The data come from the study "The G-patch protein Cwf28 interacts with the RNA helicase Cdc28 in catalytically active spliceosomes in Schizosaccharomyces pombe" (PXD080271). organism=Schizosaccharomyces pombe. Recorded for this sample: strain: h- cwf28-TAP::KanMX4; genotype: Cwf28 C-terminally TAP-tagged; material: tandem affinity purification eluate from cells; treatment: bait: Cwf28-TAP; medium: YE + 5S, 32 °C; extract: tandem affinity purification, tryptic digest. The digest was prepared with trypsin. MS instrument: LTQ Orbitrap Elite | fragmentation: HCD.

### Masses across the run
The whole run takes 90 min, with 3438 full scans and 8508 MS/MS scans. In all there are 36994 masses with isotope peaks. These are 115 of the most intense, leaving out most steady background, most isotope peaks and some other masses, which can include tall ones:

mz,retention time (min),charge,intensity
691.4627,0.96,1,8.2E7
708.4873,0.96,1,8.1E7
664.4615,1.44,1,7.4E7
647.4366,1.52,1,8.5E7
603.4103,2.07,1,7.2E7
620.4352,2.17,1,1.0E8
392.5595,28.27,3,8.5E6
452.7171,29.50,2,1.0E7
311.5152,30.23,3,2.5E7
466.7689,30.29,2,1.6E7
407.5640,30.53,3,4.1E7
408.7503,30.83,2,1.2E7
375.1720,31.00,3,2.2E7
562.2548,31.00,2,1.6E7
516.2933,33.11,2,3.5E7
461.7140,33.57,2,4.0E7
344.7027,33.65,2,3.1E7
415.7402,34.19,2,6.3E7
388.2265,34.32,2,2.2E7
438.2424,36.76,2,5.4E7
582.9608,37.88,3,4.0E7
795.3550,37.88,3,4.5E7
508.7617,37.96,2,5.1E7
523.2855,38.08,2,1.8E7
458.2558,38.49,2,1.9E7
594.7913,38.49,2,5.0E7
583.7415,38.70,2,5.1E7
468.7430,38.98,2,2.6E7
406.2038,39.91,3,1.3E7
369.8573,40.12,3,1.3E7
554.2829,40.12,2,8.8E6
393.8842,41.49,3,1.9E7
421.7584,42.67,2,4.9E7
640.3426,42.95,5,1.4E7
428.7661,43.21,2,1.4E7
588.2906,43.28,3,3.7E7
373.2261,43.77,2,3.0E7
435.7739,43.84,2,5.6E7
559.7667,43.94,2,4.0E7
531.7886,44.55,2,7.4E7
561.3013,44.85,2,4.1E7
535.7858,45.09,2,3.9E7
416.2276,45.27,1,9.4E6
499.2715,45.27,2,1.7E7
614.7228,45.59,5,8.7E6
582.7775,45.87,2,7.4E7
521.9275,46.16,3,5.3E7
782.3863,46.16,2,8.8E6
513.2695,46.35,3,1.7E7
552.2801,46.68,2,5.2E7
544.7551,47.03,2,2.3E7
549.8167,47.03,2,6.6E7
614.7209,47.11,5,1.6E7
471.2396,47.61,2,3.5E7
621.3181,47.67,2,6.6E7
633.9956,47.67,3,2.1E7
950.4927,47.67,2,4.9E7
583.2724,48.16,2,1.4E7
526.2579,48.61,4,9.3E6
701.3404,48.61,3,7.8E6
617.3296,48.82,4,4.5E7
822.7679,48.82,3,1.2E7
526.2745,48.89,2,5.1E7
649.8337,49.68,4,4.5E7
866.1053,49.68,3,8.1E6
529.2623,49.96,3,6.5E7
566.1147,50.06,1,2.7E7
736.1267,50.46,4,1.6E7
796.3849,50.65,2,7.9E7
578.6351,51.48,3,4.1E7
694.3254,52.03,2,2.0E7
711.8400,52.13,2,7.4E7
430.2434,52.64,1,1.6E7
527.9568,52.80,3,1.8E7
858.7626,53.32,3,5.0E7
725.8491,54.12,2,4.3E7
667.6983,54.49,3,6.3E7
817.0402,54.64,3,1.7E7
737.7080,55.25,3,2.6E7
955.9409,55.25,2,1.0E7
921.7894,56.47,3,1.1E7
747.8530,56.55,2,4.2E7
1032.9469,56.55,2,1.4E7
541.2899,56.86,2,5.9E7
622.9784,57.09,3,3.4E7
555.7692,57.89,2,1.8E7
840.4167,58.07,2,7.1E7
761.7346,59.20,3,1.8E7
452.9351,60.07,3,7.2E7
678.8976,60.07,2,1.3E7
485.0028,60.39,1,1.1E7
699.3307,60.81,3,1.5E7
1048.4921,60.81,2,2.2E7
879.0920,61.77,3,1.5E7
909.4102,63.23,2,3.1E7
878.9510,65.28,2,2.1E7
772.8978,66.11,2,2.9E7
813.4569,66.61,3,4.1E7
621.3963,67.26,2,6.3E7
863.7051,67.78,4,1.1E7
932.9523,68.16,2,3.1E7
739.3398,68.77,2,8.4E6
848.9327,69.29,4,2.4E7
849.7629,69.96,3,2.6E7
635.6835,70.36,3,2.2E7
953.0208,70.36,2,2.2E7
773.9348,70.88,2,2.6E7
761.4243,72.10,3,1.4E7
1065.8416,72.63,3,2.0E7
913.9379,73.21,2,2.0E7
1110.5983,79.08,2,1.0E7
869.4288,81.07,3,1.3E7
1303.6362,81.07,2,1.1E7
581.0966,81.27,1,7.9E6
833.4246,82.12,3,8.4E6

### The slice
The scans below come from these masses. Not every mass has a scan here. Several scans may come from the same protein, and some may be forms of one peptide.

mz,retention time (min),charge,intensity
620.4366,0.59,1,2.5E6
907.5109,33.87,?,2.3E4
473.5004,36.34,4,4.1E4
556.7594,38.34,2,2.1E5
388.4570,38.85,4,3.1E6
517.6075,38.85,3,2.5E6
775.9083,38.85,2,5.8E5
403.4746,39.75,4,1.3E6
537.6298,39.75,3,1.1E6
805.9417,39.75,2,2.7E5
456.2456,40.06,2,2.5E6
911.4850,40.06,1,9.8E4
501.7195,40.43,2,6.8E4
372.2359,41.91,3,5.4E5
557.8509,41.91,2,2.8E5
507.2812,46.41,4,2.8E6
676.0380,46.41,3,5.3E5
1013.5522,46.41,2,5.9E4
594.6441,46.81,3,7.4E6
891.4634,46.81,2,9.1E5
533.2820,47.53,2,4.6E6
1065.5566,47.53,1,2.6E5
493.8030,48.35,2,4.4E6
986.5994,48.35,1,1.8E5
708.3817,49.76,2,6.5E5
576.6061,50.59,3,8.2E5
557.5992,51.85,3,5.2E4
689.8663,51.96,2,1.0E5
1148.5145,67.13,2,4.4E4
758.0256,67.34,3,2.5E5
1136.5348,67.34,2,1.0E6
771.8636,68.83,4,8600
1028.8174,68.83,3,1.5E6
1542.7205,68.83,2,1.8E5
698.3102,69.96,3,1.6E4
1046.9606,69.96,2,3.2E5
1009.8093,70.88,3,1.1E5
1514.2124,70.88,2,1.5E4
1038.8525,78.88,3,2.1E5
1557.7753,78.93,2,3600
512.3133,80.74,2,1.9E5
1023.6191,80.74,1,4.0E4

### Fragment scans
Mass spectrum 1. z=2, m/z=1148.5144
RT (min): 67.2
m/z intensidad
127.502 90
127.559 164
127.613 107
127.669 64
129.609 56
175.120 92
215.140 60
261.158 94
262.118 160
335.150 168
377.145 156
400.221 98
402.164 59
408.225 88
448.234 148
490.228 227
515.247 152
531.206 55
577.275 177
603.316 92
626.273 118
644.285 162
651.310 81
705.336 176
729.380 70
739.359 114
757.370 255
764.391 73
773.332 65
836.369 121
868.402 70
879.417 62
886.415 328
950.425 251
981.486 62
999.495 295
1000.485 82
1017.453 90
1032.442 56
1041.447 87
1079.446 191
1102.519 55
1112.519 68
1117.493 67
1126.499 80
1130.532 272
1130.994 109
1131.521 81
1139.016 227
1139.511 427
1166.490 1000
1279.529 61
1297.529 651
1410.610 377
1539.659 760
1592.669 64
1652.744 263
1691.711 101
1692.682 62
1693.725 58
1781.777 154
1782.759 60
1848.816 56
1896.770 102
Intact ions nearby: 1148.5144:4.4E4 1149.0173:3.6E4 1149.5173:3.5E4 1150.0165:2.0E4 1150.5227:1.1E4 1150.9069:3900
Suggested sequence: NFDIISETSLSDADLNEFNK with an aluminium ion in place of three protons (+23.958 Da); the site is not settled
Assignment confidence: low
Source protein: Elongator complex protein 1 (elp1, O59704), if the peptide is right
Explained peaks:
y2 261.158
b2 262.118
b3 377.145
y3 408.225
b4 490.228
b5 603.316
y5 651.310
y6 764.391
y7 879.417
precursor-18^2 1139.511
y15 1693.725

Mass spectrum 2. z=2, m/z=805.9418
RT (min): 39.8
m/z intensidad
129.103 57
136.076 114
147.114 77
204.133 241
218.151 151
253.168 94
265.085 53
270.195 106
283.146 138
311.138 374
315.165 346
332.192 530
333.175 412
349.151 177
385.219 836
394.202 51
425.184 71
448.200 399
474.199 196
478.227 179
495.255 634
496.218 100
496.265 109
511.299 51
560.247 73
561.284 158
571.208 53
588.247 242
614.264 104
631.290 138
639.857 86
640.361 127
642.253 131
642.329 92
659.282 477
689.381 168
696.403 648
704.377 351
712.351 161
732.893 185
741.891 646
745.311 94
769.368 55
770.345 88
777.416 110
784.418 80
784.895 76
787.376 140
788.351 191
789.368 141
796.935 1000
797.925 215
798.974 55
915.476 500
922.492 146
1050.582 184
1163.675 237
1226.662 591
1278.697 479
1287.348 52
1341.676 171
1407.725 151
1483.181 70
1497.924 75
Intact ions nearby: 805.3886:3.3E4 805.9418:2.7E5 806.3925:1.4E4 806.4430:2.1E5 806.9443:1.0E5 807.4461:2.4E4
Suggested sequence: LRDPTLPEKIDEGK
Assignment confidence: high
Source protein: Elongator complex protein 1 (elp1, O59704)
Explained peaks:
y1-18 129.103
y1 147.114
y2 204.133
b2-17 253.168
b2 270.195
y3-18 315.165
y3 333.175
b3 385.219
y4 448.200
y5 561.284
b11^2 639.857
b11^2 iso1 640.361
y6 689.381
b6 696.403
b12^2 704.377
internal PEKIDE 712.351
b13^2 732.893
precursor-18^2 796.935
y8 915.476
b8 922.492
b9 1050.582
b10 1163.675
y11 1226.662
b11 1278.697
y12 1341.676
b12 1407.725

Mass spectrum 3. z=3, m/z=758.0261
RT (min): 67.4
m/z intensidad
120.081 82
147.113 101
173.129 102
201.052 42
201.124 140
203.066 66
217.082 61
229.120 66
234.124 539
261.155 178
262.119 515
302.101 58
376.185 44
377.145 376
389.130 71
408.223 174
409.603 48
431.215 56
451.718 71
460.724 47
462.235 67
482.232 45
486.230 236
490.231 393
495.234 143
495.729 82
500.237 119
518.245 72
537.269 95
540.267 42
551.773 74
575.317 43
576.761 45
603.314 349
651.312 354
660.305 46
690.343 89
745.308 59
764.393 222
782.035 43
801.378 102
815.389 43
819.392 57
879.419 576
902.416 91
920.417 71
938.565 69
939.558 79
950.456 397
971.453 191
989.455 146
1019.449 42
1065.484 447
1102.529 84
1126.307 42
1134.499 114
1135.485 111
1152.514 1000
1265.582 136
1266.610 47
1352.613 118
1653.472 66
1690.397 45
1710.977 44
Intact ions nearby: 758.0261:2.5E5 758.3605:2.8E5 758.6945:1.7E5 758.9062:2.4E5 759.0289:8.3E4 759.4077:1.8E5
Suggested sequence: NFDIISETSLSDADLNEFNK
Assignment confidence: high
Source protein: Elongator complex protein 1 (elp1, O59704)
Explained peaks:
F immonium 120.081
y1 147.113
internal IS-28 173.129
internal IS 201.124
internal SD 203.066
internal SE 217.082
internal DI 229.120
a2 234.124
y2 261.155
b2 262.119
internal DAD 302.101
internal FDI 376.185
b3 377.145
internal SDAD 389.130
y3 408.223
internal ISET 431.215
a4 462.235
b4 490.231
y4 537.269
a5 575.317
y10^2 576.761
b5 603.314
y5 651.312
b6 690.343
y6 764.393
b7-18 801.378
b7 819.392
y7 879.419
b8-18 902.416
y8 950.456
b9-18 989.455
y9 1065.484
b10-18 1102.529
y10-18 1134.499
y10-17 1135.485
y10 1152.514

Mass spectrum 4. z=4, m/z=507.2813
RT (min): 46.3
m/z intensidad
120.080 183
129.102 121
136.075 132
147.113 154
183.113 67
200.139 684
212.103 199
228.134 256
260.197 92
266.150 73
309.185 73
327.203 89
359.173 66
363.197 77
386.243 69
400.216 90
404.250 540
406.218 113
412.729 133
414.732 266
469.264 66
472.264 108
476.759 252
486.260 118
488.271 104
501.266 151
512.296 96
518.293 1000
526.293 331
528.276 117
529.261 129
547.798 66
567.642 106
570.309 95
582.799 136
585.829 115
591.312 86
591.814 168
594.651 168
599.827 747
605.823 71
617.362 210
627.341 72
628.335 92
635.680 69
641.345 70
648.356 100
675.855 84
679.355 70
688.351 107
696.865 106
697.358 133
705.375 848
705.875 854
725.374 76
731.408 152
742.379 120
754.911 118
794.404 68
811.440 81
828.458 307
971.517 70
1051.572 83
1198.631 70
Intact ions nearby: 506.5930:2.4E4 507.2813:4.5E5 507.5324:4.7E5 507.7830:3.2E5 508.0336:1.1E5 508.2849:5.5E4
Suggested sequence: NLVTHLHHVFPNVNGSIK
Assignment confidence: high
Source protein: Elongator complex protein 1 (elp1, O59704)
Explained peaks:
F immonium 120.080
y1-18 129.102
y1 147.113
a2 200.139
internal PN 212.103
b2 228.134
y2 260.197
y6^2 309.185
b3 327.203
internal FPN 359.173
y4-18 386.243
b10^3 400.216
y4 404.250
y8-17^2 406.218
y8^2 414.732
b8^2 476.759
y9^2 488.271
y5-17 501.266
y5 518.293
b9^2 526.293
b10-17^2 591.312
b10^2 599.827
y6 617.362
b17^3 627.341
b11^2 648.356
b12-17^2 696.865
b12^2 705.375
b12^2 iso1 705.875
y7 731.408
b13^2 754.911
y8 828.458
b9 1051.572

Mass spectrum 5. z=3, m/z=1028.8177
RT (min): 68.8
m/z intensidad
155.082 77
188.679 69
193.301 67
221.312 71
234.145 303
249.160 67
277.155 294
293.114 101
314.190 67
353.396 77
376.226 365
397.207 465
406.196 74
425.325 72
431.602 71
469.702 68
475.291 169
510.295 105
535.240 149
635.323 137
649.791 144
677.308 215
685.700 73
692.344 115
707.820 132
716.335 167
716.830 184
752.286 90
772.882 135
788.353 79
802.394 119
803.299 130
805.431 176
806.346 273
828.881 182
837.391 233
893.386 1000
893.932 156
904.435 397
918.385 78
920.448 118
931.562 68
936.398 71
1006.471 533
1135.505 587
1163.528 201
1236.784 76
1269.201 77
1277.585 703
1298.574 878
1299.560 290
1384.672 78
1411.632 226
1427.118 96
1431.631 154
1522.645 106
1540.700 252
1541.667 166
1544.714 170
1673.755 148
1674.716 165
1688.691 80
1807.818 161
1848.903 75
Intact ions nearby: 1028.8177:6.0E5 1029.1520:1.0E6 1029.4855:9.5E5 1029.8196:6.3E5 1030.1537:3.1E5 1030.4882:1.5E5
Suggested sequence: IYVVC(+57.02)GLDNENPGIEIYEISENDDVSK
Assignment confidence: high
Source protein: Elongator complex protein 1 (elp1, O59704)
Explained peaks:
internal PG 155.082
y2 234.145
a2 249.160
b2 277.155
internal YE 293.114
b3 376.226
internal PGIE 397.207
internal EIY 406.196
b4 475.291
internal PGIEI 510.295
internal EIYE 535.240
b5 635.323
y11^2 649.791
y6 677.308
b6 692.344
y7-18 788.353
b7 805.431
y7 806.346
y8 893.386
y16^2 904.435
b8 920.448
y9 1006.471
y10 1135.505
b10 1163.528
b11 1277.585
y11 1298.574
y12 1411.632
b13 1431.631
y13 1540.700
b14 1544.714
b15 1673.755

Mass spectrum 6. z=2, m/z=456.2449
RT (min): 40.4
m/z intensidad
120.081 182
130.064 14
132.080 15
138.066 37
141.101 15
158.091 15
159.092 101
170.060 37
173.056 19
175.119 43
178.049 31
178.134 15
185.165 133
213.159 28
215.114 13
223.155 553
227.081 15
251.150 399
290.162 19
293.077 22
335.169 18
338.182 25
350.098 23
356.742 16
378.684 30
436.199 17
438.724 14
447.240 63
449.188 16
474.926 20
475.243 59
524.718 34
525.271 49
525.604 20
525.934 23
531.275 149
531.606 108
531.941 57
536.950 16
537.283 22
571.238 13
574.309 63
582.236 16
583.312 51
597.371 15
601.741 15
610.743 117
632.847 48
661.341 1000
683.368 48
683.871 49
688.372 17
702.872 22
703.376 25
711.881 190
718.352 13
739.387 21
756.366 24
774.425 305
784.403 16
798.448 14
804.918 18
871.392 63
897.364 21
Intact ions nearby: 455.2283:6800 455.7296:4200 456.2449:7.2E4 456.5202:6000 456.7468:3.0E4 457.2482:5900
Suggested sequence: HISVGWGR
Assignment confidence: high
Source protein: Elongator complex protein 1 (elp1, O59704)
Explained peaks:
y1-17 158.091
W immonium 159.092
y1 175.119
y2-17 215.114
a2 223.155
b2 251.150
b3 338.182
precursor-18^2 447.240
y4 475.243
y5 574.309
y6 661.341
y7 774.425

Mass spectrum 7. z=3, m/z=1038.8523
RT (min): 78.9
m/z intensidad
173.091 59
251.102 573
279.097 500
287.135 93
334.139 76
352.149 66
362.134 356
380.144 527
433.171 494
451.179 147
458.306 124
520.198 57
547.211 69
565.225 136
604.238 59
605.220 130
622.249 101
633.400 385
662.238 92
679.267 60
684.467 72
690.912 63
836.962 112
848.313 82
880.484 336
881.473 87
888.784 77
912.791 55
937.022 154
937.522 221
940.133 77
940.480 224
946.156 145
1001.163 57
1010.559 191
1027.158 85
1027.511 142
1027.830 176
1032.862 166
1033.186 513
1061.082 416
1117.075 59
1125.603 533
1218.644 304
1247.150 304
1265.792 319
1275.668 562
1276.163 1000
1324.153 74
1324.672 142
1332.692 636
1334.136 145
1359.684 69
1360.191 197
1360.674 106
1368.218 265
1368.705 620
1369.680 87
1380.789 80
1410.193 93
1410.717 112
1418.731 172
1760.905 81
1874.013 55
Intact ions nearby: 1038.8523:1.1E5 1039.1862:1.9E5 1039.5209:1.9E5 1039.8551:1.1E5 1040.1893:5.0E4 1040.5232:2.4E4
Suggested sequence: DYTANGGWETFLSYEDPKQDILIGLLR
Assignment confidence: high
Source protein: Elongator complex protein 3 (elp3, O14023)
Explained peaks:
internal TA 173.091
a2 251.102
b2 279.097
internal TAN 287.135
a3 352.149
b3-18 362.134
b3 380.144
b4-18 433.171
b4 451.179
y4 458.306
b5-18 547.211
b5 565.225
b6-18 604.238
b6-17 605.220
b6 622.249
y11^2 633.400
b7-17 662.238
b7 679.267
y6 684.467
y12^2 690.912
y14^2 836.962
b8-17 848.313
y15^2 880.484
y16^2 937.022
y16^2 iso1 937.522
y25^3 946.156
y17^2 1010.559
precursor-17^3 1033.186
y18^2 1061.082
y19^2 1125.603
y20^2 1218.644
y21^2 1247.150
y11 1265.792
y22^2 1275.668
y22^2 iso1 1276.163
y23^2 1332.692
y24-17^2 1359.684
y24-17^2 iso1 1360.191
y24^2 1368.218
y25^2 1418.731

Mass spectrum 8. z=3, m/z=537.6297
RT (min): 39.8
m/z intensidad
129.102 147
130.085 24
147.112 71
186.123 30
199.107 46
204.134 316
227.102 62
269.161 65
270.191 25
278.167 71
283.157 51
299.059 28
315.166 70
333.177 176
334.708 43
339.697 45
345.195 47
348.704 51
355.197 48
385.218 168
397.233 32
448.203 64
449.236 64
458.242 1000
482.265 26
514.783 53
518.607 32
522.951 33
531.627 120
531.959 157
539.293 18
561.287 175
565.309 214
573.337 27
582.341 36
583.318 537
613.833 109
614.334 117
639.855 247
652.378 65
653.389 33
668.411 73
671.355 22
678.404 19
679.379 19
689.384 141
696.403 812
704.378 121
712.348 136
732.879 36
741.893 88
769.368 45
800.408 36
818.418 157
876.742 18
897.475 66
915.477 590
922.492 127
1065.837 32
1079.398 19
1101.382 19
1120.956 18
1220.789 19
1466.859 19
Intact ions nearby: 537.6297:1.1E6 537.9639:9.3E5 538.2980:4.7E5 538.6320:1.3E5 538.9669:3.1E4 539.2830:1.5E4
Same neutral mass as scan 2, at another charge and at about the same time. Recurring here: scan 2's b13^2, y1, y2, y3, y4, y5, y6 and y8.
Suggested sequence: LRDPTLPEKIDEGK
Assignment confidence: high
Source protein: Elongator complex protein 1 (elp1, O59704)
Explained peaks:
y1-18 129.102
y1-17 130.085
y1 147.112
y2-18 186.123
internal PT 199.107
y2 204.134
internal PE 227.102
b2 270.191
b5-18^2 283.157
y3-18 315.166
y3 333.177
b6-18^2 339.697
y6^2 345.195
b6^2 348.704
internal PEK 355.197
b3 385.218
b7^2 397.233
y4 448.203
y8-18^2 449.236
y8^2 458.242
b4 482.265
y9^2 514.783
precursor-18^3 531.627
precursor-17^3 531.959
y5 561.287
y10^2 565.309
b10-18^2 573.337
b10^2 582.341
b5 583.318
y11^2 613.833
y11^2 iso1 614.334
b11^2 639.855
a6 668.411
b6-17 679.379
y6 689.384
b6 696.403
b12^2 704.378
internal PEKIDE 712.348
b13^2 732.879
y7-18 800.408
y7 818.418
y8-18 897.475
y8 915.477
b8 922.492

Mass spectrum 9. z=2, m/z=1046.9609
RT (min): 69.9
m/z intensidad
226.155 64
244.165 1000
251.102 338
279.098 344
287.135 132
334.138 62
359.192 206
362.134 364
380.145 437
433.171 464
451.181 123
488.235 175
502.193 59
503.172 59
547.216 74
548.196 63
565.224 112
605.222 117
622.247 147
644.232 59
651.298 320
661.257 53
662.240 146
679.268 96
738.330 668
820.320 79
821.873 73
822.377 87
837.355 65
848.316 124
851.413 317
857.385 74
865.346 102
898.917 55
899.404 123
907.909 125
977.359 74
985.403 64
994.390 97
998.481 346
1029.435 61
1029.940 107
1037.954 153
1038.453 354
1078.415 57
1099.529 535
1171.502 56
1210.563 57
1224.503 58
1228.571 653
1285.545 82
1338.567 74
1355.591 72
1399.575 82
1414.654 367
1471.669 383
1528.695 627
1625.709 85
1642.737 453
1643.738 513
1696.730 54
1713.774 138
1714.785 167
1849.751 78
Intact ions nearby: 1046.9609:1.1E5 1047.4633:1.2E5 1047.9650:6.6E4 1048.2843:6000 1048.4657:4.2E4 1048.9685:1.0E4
Compared with scan 7, this peptide measures about 1021.63 Da lighter. Recurring here: that scan's b2, b3, b4, b5, b6 and b7. Shifted by that mass, divided by the ion's charge: that scan's y11 to 244.165 (y2 here), y23^2 to 821.873 (y14^2 here), y24^2 to 857.385 (y15^2 here), y25^2 to 907.909 (y16^2 here).
Suggested sequence: DYTANGGWETFLSYEDPK
Assignment confidence: high
Source protein: Elongator complex protein 3 (elp3, O14023)
Explained peaks:
y2-18 226.155
y2 244.165
a2 251.102
b2 279.098
internal TAN 287.135
y3 359.192
b3-18 362.134
b3 380.145
b4-18 433.171
b4 451.181
y4 488.235
b5-18 547.216
b5-17 548.196
b5 565.224
b6-17 605.222
b6 622.247
y5 651.298
b7-18 661.257
b7-17 662.240
b7 679.268
y6 738.330
y14^2 821.873
y14^2 iso1 822.377
a8 837.355
b8-17 848.316
y7 851.413
y15^2 857.385
b8 865.346
y16-18^2 898.917
y16-17^2 899.404
y16^2 907.909
b9-17 977.359
b9 994.390
y8 998.481
precursor-18^2 1037.954
precursor-17^2 1038.453
b10-17 1078.415
y9 1099.529
y10-18 1210.563
b11-18 1224.503
y10 1228.571
b12-17 1338.567
b12 1355.591
y11 1414.654
y12 1471.669
y13 1528.695
y14-17 1625.709
y14 1642.737
y14 iso1 1643.738
y15 1713.774
y15 iso1 1714.785
b16 1849.751

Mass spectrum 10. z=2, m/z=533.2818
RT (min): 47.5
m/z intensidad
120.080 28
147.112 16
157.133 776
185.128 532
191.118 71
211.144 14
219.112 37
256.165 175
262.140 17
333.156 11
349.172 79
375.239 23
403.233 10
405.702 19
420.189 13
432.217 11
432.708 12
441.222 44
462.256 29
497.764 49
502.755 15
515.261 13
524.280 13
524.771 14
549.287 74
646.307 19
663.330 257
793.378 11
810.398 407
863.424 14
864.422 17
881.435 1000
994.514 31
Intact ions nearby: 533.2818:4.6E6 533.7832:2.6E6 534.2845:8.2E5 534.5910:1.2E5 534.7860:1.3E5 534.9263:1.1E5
Suggested sequence: ALAFNSISDK
Assignment confidence: high
Source protein: Elongator complex protein 1 (elp1, O59704)
Explained peaks:
F immonium 120.080
y1 147.112
a2 157.133
b2 185.128
internal AF-28 191.118
internal AF 219.112
b3 256.165
y2 262.140
internal AFN 333.156
y3 349.172
a4 375.239
b4 403.233
y7^2 405.702
internal AFNS 420.189
y8-18^2 432.217
y8-17^2 432.708
y8^2 441.222
y4 462.256
y9^2 497.764
precursor-18^2 524.280
precursor-17^2 524.771
y5 549.287
y6-17 646.307
y6 663.330
y7-17 793.378
y7 810.398
y8-18 863.424
y8 881.435
y9 994.514

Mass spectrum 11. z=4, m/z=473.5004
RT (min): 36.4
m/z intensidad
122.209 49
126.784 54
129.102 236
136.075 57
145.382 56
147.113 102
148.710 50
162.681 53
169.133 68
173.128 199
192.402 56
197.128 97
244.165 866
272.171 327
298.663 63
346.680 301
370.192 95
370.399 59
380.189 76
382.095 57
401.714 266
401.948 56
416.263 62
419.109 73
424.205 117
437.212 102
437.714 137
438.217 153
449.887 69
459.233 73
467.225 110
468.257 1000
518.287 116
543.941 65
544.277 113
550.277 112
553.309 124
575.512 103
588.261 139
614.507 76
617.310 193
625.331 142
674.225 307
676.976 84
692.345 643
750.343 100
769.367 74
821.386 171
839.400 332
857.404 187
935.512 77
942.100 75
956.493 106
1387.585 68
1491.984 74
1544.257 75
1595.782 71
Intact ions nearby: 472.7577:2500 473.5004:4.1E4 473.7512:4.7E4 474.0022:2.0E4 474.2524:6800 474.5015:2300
Suggested sequence: ELHVYGSAVPVHSRDPK
Assignment confidence: high
Source protein: Elongator complex protein 3 (elp3, O14023)
Explained peaks:
y1-18 129.102
Y immonium 136.075
y1 147.113
y2 244.165
y6^2 370.192
b3 380.189
y8^2 468.257
y10^2 553.309
y12^2 625.331
internal PVHSRD 692.345
b8-18 839.400
b8 857.404
y8 935.512
b9 956.493

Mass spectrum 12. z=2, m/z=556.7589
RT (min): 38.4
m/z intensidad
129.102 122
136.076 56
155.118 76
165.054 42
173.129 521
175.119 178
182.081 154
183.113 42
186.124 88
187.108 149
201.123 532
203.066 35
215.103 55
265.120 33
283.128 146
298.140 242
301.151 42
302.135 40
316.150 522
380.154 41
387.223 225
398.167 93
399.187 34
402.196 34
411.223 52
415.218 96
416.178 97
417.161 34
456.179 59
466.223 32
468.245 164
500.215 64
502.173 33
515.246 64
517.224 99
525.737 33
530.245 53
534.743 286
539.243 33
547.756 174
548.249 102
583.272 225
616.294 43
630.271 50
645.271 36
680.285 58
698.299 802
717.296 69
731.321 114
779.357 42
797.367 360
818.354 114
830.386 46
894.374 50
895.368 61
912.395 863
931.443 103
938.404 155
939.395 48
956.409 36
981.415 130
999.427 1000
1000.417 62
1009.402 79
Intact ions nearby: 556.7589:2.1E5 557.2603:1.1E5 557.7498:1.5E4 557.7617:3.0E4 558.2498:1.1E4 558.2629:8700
Suggested sequence: LSDVDDGKTY
Assignment confidence: high
Source protein: Elongator complex protein 1 (elp1, O59704)
Explained peaks:
Y immonium 136.076
a2 173.129
y1 182.081
b2-18 183.113
internal GK 186.124
internal DV-28 187.108
b2 201.123
internal SD 203.066
internal DV 215.103
y2-18 265.120
y2 283.128
b3-18 298.140
internal DGK 301.151
internal SDV 302.135
b3 316.150
a4 387.223
y7^2 399.187
internal DGKT 402.196
y3 411.223
b4 415.218
internal DDGK 416.178
internal SDVD 417.161
b9^2 466.223
y4 468.245
y9^2 500.215
b5 530.245
precursor-18^2 547.756
precursor-17^2 548.249
y5 583.272
b6 645.271
y6-18 680.285
y6 698.299
y7-18 779.357
y7 797.367
b8 830.386
y8-17 895.368
y8 912.395
b9 931.443
y9-18 981.415
y9 999.427

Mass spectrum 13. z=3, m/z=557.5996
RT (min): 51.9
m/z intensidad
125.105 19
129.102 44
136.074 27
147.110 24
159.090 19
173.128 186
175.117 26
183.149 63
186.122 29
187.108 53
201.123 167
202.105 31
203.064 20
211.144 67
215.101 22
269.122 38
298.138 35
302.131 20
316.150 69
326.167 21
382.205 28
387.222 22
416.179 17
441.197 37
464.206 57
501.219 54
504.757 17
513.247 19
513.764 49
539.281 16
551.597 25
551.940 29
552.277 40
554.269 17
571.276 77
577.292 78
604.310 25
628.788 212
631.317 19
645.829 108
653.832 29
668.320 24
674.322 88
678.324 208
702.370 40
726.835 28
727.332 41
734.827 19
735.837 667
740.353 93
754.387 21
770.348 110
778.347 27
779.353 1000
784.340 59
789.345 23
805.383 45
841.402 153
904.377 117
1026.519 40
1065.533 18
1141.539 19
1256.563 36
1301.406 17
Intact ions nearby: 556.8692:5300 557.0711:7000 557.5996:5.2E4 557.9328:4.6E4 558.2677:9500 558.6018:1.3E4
Against scan 12, this peptide measures about 558.27 Da heavier. Shared peaks include scan 12's b2 and b3. Moved by the same mass: scan 12's y1 to 740.353 (y5 here), y2 to 841.402 (y6 here), y4 to 1026.519 (y8 here), y5 to 1141.539 (y9 here), y6 to 1256.563 (y10 here).
Suggested sequence: LSDVDDGKTYICWR
Assignment confidence: high
Source protein: Elongator complex protein 1 (elp1, O59704)
Explained peaks:
Y immonium 136.074
W immonium 159.090
a2 173.128
y1 175.117
internal GK 186.122
internal DV-28 187.108
b2 201.123
internal SD 203.064
internal DV 215.101
b3-18 298.138
b3 316.150
internal DDGK 416.179
y3 464.206
y8-18^2 504.757
y8^2 513.764
precursor-18^3 551.597
y9^2 571.276
y4 577.292
y10^2 628.788
y11^2 678.324
y12-18^2 726.835
y12-18^2 iso1 727.332
y12^2 735.837
y5 740.353
y13-18^2 770.348
y13^2 779.353
y6 841.402
y8 1026.519
y9 1141.539
y10 1256.563

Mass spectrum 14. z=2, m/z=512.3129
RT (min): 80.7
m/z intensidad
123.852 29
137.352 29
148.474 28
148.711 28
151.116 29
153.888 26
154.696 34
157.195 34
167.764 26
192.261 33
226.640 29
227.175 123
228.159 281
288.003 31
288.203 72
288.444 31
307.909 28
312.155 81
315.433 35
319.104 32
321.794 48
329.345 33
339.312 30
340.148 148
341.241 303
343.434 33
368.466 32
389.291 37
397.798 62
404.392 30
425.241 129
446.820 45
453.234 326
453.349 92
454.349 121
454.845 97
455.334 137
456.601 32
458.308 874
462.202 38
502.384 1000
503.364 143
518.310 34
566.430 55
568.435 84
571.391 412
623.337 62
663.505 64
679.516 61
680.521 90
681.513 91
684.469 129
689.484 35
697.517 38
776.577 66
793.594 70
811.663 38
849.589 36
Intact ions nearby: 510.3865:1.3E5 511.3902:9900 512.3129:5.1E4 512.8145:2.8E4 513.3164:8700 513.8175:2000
Suggested sequence: (-17.03)-QDILIGLLR
Assignment confidence: high
Source protein: Elongator complex protein 3 (elp3, O14023)
Explained peaks:
y2 288.203
a3 312.155
b3 340.148
a4 425.241
b4 453.234
y4 458.308
y5 571.391
b6 623.337
y6 684.469

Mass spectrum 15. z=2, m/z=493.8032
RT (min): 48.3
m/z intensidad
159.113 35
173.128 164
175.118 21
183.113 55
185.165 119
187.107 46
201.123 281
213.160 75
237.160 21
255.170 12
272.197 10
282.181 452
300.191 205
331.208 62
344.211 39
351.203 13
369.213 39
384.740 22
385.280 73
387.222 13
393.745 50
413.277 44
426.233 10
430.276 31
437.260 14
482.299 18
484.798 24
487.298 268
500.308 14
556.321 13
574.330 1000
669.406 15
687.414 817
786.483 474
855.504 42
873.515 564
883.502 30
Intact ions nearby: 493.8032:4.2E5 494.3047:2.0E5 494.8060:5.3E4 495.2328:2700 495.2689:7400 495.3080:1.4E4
Suggested sequence: ISVISGVGVR
Assignment confidence: high
Source protein: Elongator complex protein 3 (elp3, O14023)
Explained peaks:
internal SV-28 159.113
a2 173.128
y1 175.118
b2-18 183.113
internal VI-28 185.165
internal SV 187.107
b2 201.123
internal VI 213.160
a3 272.197
b3-18 282.181
b3 300.191
y3 331.208
y7^2 344.211
y8-18^2 384.740
a4 385.280
internal SVIS 387.222
y8^2 393.745
b4 413.277
y4 430.276
y9^2 437.260
b5-18 482.299
precursor-18^2 484.798
y5 487.298
b5 500.308
y6-18 556.321
y6 574.330
y7-18 669.406
y7 687.414
y8 786.483
y9-18 855.504
y9 873.515

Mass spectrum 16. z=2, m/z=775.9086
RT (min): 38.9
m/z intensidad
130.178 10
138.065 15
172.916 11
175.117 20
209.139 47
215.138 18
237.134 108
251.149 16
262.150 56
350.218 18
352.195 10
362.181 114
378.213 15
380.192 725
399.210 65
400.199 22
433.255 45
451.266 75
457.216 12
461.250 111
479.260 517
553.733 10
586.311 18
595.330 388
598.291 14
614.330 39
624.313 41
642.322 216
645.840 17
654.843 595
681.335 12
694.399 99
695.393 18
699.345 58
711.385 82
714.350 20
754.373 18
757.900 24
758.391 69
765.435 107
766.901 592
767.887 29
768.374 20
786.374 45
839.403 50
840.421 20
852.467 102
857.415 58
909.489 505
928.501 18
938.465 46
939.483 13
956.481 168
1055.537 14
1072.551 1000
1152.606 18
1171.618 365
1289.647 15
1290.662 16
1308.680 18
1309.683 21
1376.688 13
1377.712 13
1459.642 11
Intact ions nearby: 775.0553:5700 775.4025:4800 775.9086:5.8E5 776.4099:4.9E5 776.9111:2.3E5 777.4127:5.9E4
Against scan 11, the neutral mass is about 340.17 Da lighter. Shared peaks include that scan's b3, b8 and b9. Shifted by that mass: that scan's y8 to 595.330 (y5 here).
Suggested sequence: ELHVYGSAVPVHSR
Assignment confidence: high
Source protein: Elongator complex protein 3 (elp3, O14023)
Explained peaks:
y1 175.117
internal HV-28 209.139
a2 215.138
internal HV 237.134
internal LH 251.149
y2 262.150
internal LHV 350.218
a3 352.195
b3-18 362.181
b3 380.192
y3 399.210
internal HVY 400.199
internal VPVH 433.255
a4 451.266
internal HVYG 457.216
b4-18 461.250
b4 479.260
y11^2 586.311
y5 595.330
a5 614.330
b5-18 624.313
b5 642.322
y12-18^2 645.840
y12^2 654.843
b6-18 681.335
y6 694.399
b6 699.345
y13^2 711.385
y7 765.435
precursor-18^2 766.901
b7 786.374
b8-18 839.403
y8 852.467
b8 857.415
y9 909.489
b9-18 938.465
b9 956.481
y10 1072.551
b11 1152.606
y11 1171.618
y12-18 1290.662
y12 1308.680
y12 iso1 1309.683
b13 1376.688

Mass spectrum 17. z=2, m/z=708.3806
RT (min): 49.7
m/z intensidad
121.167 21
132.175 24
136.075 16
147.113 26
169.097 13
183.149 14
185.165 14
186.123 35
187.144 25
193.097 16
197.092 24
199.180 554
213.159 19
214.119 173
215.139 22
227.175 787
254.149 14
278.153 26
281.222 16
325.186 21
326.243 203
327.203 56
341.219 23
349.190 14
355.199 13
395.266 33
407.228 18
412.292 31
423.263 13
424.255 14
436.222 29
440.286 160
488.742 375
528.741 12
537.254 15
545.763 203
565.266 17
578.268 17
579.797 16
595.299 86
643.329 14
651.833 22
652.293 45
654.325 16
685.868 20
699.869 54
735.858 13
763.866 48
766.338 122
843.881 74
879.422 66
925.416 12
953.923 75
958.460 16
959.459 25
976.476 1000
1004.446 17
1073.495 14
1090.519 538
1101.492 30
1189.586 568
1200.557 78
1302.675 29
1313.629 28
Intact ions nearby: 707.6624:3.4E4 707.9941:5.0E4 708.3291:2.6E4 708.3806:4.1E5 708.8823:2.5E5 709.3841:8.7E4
Suggested sequence: IIVNPINSESAMK
Assignment confidence: high
Source protein: Large ribosomal subunit protein uL23A (rpl2501, Q10330) (or a close relative)
Explained peaks:
y1 147.113
internal IV-28 185.165
internal VN-28 186.123
a2 199.180
internal IV 213.159
internal VN 214.119
b2 227.175
y2 278.153
internal NPI 325.186
b3 326.243
internal IVN 327.203
y3 349.190
a4 412.292
b4-17 423.263
internal IVNP 424.255
y4 436.222
b4 440.286
y9^2 488.742
y10-17^2 537.254
y10^2 545.763
y5 565.266
y11^2 595.299
y12-17^2 643.329
y12^2 651.833
y6 652.293
precursor-17^2 699.869
y7 766.338
y8 879.422
y9-18 958.460
y9 976.476
y10-17 1073.495
y10 1090.519
y11 1189.586
y12 1302.675

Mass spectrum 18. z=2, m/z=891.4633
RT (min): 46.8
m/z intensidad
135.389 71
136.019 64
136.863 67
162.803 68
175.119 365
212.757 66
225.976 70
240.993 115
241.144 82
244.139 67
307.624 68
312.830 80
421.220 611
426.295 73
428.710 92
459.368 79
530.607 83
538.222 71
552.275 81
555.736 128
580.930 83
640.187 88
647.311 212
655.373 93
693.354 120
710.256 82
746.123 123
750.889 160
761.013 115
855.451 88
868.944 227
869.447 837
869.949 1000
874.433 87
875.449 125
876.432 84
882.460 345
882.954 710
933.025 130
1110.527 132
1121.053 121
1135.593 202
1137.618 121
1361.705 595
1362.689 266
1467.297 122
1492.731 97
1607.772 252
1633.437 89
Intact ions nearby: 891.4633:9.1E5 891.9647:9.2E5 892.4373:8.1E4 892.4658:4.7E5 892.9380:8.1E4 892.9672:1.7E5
Suggested sequence: TYRPEFTSQPTSLVR
Assignment confidence: fairly high
Source protein: Elongator complex protein 3 (elp3, O14023)
Explained peaks:
y1 175.119
b3 421.220
b5 647.311
y6-17 655.373
y13-17^2 750.889
precursor-18^2 882.460
precursor-17^2 882.954
b9 1110.527
y10 1135.593
y12 1361.705

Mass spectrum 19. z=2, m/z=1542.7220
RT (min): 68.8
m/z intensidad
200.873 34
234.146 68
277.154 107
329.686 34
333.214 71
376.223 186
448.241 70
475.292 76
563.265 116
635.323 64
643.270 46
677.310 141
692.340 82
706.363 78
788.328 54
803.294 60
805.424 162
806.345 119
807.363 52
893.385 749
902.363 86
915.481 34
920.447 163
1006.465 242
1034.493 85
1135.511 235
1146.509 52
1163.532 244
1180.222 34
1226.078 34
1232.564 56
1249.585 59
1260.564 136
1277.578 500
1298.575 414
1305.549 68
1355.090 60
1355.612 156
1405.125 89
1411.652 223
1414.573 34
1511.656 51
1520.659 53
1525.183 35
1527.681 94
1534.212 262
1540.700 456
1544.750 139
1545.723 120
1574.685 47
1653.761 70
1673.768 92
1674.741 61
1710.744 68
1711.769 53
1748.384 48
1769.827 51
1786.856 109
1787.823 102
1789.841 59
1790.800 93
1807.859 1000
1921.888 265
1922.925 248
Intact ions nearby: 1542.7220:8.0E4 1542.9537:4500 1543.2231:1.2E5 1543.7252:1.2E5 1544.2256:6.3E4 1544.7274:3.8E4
The same neutral mass as scan 5, at another charge and at about the same time. Shared peaks include that scan's y6, y7, y8, y9, y10, y11, y12 and y13.
Suggested sequence: IYVVC(+57.02)GLDNENPGIEIYEISENDDVSK
Assignment confidence: high
Source protein: Elongator complex protein 1 (elp1, O59704)
Explained peaks:
y2 234.146
b2 277.154
y3 333.214
b3 376.223
y4 448.241
b4 475.292
y5 563.265
b5 635.323
y6 677.310
b6 692.340
y7-18 788.328
b7 805.424
y7 806.345
y8 893.385
b8 920.447
y9 1006.465
b9 1034.493
y10 1135.511
b10-17 1146.509
b10 1163.532
a11 1249.585
b11-17 1260.564
b11 1277.578
y11 1298.575
y24^2 1355.090
y12 1411.652
precursor-17^2 1534.212
y13 1540.700
b14 1544.750
y14 1653.761
b15 1673.768
b16-17 1769.827
b16 1786.856
y16-18 1789.841
y16-17 1790.800
y16 1807.859
y17 1921.888

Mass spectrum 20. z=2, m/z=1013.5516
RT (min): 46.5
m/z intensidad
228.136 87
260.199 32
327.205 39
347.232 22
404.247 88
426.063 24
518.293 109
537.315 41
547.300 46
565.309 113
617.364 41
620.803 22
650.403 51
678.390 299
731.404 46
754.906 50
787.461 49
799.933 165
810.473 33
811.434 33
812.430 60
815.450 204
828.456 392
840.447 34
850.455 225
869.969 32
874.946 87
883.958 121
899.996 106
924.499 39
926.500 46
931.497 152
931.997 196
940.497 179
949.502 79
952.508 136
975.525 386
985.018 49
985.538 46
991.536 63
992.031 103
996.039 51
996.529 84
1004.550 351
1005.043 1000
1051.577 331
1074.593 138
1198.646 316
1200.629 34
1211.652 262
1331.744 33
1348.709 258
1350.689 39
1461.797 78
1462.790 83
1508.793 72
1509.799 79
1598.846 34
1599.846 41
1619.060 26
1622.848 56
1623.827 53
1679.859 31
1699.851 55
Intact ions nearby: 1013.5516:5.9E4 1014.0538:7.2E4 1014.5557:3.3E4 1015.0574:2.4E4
The same neutral mass as scan 4, in a different charge state and at about the same time. Recurring here: that scan's b9, b13^2, y2, y4, y5, y6, y7 and y8.
Suggested sequence: NLVTHLHHVFPNVNGSIK
Assignment confidence: high
Source protein: Elongator complex protein 1 (elp1, O59704)
Explained peaks:
b2 228.136
y2 260.199
b3 327.205
y3 347.232
y4 404.247
y5 518.293
a5 537.315
b5-18 547.300
b5 565.309
y6 617.364
b6 678.390
y7 731.404
b13^2 754.906
a7 787.461
y14^2 799.933
y8-17 811.434
b7 815.450
y8 828.456
b15^2 840.447
y15^2 850.455
b16-18^2 874.946
b16^2 883.958
y16^2 899.996
b17-18^2 931.497
b17-17^2 931.997
b17^2 940.497
b8 952.508
y9 975.525
precursor-18^2 1004.550
precursor-17^2 1005.043
b9 1051.577
y10 1074.593
b10 1198.646
y11 1211.652
y12 1348.709
y13 1461.797
y13 iso1 1462.790
b13 1508.793
b13 iso1 1509.799
y14 1598.846
y14 iso1 1599.846
b14 1622.848
b15 1679.859

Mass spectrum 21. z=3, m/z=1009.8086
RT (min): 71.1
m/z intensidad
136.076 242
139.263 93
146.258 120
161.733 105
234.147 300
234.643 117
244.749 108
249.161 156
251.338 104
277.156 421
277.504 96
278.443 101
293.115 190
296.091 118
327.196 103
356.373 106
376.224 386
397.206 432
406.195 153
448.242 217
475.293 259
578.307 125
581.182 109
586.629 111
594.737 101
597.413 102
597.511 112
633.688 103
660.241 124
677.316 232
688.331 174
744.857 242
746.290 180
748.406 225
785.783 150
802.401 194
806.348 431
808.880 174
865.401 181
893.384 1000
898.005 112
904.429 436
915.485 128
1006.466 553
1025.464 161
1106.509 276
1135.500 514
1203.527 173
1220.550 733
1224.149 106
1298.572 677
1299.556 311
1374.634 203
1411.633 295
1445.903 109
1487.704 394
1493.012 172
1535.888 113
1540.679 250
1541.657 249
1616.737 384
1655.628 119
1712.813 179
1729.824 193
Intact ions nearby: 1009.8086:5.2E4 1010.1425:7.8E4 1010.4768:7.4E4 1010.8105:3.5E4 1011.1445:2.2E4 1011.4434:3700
Compared with scan 19, this peptide measures about 57.03 Da lighter. Recurring here: that scan's y6, y7, y8, y9, y10, y11, y12 and y13. Moved by the same mass: scan 19's b5 to 578.307, b7 to 748.406, b10 to 1106.509, b11 to 1220.550, b14 to 1487.704.
Suggested sequence: IYVVCGLDNENPGIEIYEISENDDVSK
Assignment confidence: high
Source protein: Elongator complex protein 1 (elp1, O59704)
Explained peaks:
Y immonium 136.076
y2 234.147
a2 249.161
b2 277.156
internal YE 293.115
b3 376.224
internal PGIE 397.206
internal EIY 406.195
y4 448.242
b4 475.293
b5 578.307
y6 677.316
b7 748.406
y7 806.348
y8 893.384
y16^2 904.429
y9 1006.466
b10 1106.509
y10 1135.500
b11-17 1203.527
b11 1220.550
y11 1298.572
b13 1374.634
y12 1411.633
b14 1487.704
y13 1540.679
b15 1616.737
b16-17 1712.813
b16 1729.824

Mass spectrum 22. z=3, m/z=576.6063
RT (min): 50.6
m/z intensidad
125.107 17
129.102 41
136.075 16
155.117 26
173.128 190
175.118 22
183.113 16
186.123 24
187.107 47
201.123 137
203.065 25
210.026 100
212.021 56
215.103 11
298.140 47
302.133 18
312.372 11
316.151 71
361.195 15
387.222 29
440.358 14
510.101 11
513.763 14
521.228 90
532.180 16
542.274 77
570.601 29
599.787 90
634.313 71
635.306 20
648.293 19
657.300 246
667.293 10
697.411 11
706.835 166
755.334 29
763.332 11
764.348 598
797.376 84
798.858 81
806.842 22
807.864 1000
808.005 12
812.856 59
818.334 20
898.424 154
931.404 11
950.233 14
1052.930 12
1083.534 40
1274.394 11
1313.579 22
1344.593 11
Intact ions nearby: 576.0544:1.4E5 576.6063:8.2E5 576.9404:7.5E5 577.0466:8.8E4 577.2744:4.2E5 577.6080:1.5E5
Compared with scan 13, this peptide measures about 57.02 Da heavier. Shared peaks include that scan's b2, b3 and y1. Shifted by that mass: scan 13's y3 to 521.228, y4 to 634.313, y5 to 797.376, y6 to 898.424, y8 to 1083.534.
Suggested sequence: LSDVDDGKTYIC(+57.02)WR
Assignment confidence: high
Source protein: Elongator complex protein 1 (elp1, O59704)
Explained peaks:
Y immonium 136.075
a2 173.128
y1 175.118
b2-18 183.113
internal GK 186.123
internal DV-28 187.107
b2 201.123
internal SD 203.065
internal DV 215.103
b3-18 298.140
internal SDV 302.133
b3 316.151
y2 361.195
y7^2 513.763
y3 521.228
y8^2 542.274
precursor-18^3 570.601
y9^2 599.787
y4 634.313
y10-18^2 648.293
y10^2 657.300
y11^2 706.835
y12^2 764.348
y5 797.376
y13-18^2 798.858
y13^2 807.864
y6 898.424
y8 1083.534

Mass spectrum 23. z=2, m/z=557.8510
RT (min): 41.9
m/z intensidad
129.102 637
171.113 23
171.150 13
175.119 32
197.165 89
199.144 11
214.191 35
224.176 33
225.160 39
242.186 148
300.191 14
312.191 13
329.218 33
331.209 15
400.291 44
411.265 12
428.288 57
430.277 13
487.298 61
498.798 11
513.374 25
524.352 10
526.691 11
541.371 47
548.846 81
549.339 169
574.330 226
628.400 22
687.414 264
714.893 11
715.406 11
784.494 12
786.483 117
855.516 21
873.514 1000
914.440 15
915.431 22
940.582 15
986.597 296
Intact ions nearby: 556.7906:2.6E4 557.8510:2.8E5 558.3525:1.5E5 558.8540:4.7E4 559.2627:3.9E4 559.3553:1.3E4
Relative to scan 15, this peptide measures about 128.10 Da heavier. Shared peaks include that scan's y1, y3, y4, y5, y6, y7, y8 and y9. Shifted by that mass: that scan's b2 to 329.218 (b3 here), b3 to 428.288 (b4 here), b4 to 541.371 (b5 here), b5 to 628.400 (b6 here).
Suggested sequence: KISVISGVGVR
Assignment confidence: high
Source protein: Elongator complex protein 3 (elp3, O14023)
Explained peaks:
y1 175.119
a2 214.191
b2-18 224.176
b2-17 225.160
b2 242.186
internal ISV 300.191
b3-17 312.191
b3 329.218
y3 331.209
a4 400.291
b4 428.288
y4 430.277
y5 487.298
a5 513.374
b5 541.371
precursor-18^2 548.846
precursor-17^2 549.339
y6 574.330
b6 628.400
y7 687.414
b8 784.494
y8 786.483
y9 873.514
b10 940.582
y10 986.597

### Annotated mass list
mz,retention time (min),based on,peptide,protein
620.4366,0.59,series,"likely a PEG-type polymer or detergent, in a series with steps of C2H4O",-
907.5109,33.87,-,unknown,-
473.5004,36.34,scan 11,ELHVYGSAVPVHSRDPK,elp3
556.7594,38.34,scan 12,LSDVDDGKTY,elp1
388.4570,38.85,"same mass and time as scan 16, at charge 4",ELHVYGSAVPVHSR,elp3
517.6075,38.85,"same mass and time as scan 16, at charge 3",ELHVYGSAVPVHSR,elp3
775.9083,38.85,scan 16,ELHVYGSAVPVHSR,elp3
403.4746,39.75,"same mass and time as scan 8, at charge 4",LRDPTLPEKIDEGK,elp1
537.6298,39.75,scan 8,LRDPTLPEKIDEGK,elp1
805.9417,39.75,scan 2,LRDPTLPEKIDEGK,elp1
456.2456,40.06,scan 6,HISVGWGR,elp1
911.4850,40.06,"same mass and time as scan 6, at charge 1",HISVGWGR,elp1
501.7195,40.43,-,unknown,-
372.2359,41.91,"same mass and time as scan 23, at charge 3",KISVISGVGVR,elp3
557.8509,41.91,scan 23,KISVISGVGVR,elp3
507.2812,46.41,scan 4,NLVTHLHHVFPNVNGSIK,elp1
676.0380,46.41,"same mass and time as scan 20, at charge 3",NLVTHLHHVFPNVNGSIK,elp1
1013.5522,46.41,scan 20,NLVTHLHHVFPNVNGSIK,elp1
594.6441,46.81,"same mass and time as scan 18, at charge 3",TYRPEFTSQPTSLVR,elp3
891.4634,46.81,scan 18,TYRPEFTSQPTSLVR,elp3
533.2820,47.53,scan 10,ALAFNSISDK,elp1
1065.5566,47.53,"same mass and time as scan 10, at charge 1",ALAFNSISDK,elp1
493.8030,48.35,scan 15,ISVISGVGVR,elp3
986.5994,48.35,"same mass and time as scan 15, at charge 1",ISVISGVGVR,elp3
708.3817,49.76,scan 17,IIVNPINSESAMK,rpl2501 (or a close relative)
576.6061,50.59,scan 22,LSDVDDGKTYIC(+57.02)WR,elp1
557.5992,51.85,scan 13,LSDVDDGKTYICWR,elp1
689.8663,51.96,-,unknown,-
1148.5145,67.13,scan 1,NFDIISETSLSDADLNEFNK with an aluminium ion in place of three protons (+23.958 Da); the site is not settled (only a guess),"elp1, if the peptide is right"
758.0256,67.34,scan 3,NFDIISETSLSDADLNEFNK,elp1
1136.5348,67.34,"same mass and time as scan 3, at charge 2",NFDIISETSLSDADLNEFNK,elp1
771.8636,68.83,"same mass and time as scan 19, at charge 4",IYVVC(+57.02)GLDNENPGIEIYEISENDDVSK,elp1
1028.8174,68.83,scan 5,IYVVC(+57.02)GLDNENPGIEIYEISENDDVSK,elp1
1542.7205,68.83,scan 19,IYVVC(+57.02)GLDNENPGIEIYEISENDDVSK,elp1
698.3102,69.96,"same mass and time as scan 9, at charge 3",DYTANGGWETFLSYEDPK,elp3
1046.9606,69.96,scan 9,DYTANGGWETFLSYEDPK,elp3
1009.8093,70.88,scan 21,IYVVCGLDNENPGIEIYEISENDDVSK,elp1
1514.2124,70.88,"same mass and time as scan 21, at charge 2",IYVVCGLDNENPGIEIYEISENDDVSK,elp1
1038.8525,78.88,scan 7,DYTANGGWETFLSYEDPKQDILIGLLR,elp3
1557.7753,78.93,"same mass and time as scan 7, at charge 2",DYTANGGWETFLSYEDPKQDILIGLLR,elp3
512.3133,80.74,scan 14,(-17.03)-QDILIGLLR,elp3
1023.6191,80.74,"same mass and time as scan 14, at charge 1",(-17.03)-QDILIGLLR,elp3

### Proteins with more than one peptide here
- Scans 2, 3, 4, 5, 6, 8, 10, 12, 13, 19, 20, 21 and 22: 8 peptides of Elongator complex protein 1 (elp1, O59704). These scans cover residues 3-57, 148-175 and 189-216 of its 1253 residues. Scan 1 may belong here too.
- Scans 7, 9, 11, 14, 15, 16, 18 and 23: 8 peptides of Elongator complex protein 3 (elp3, O14023). These scans cover residues 423-449, 457-488 and 515-525 of its 544 residues.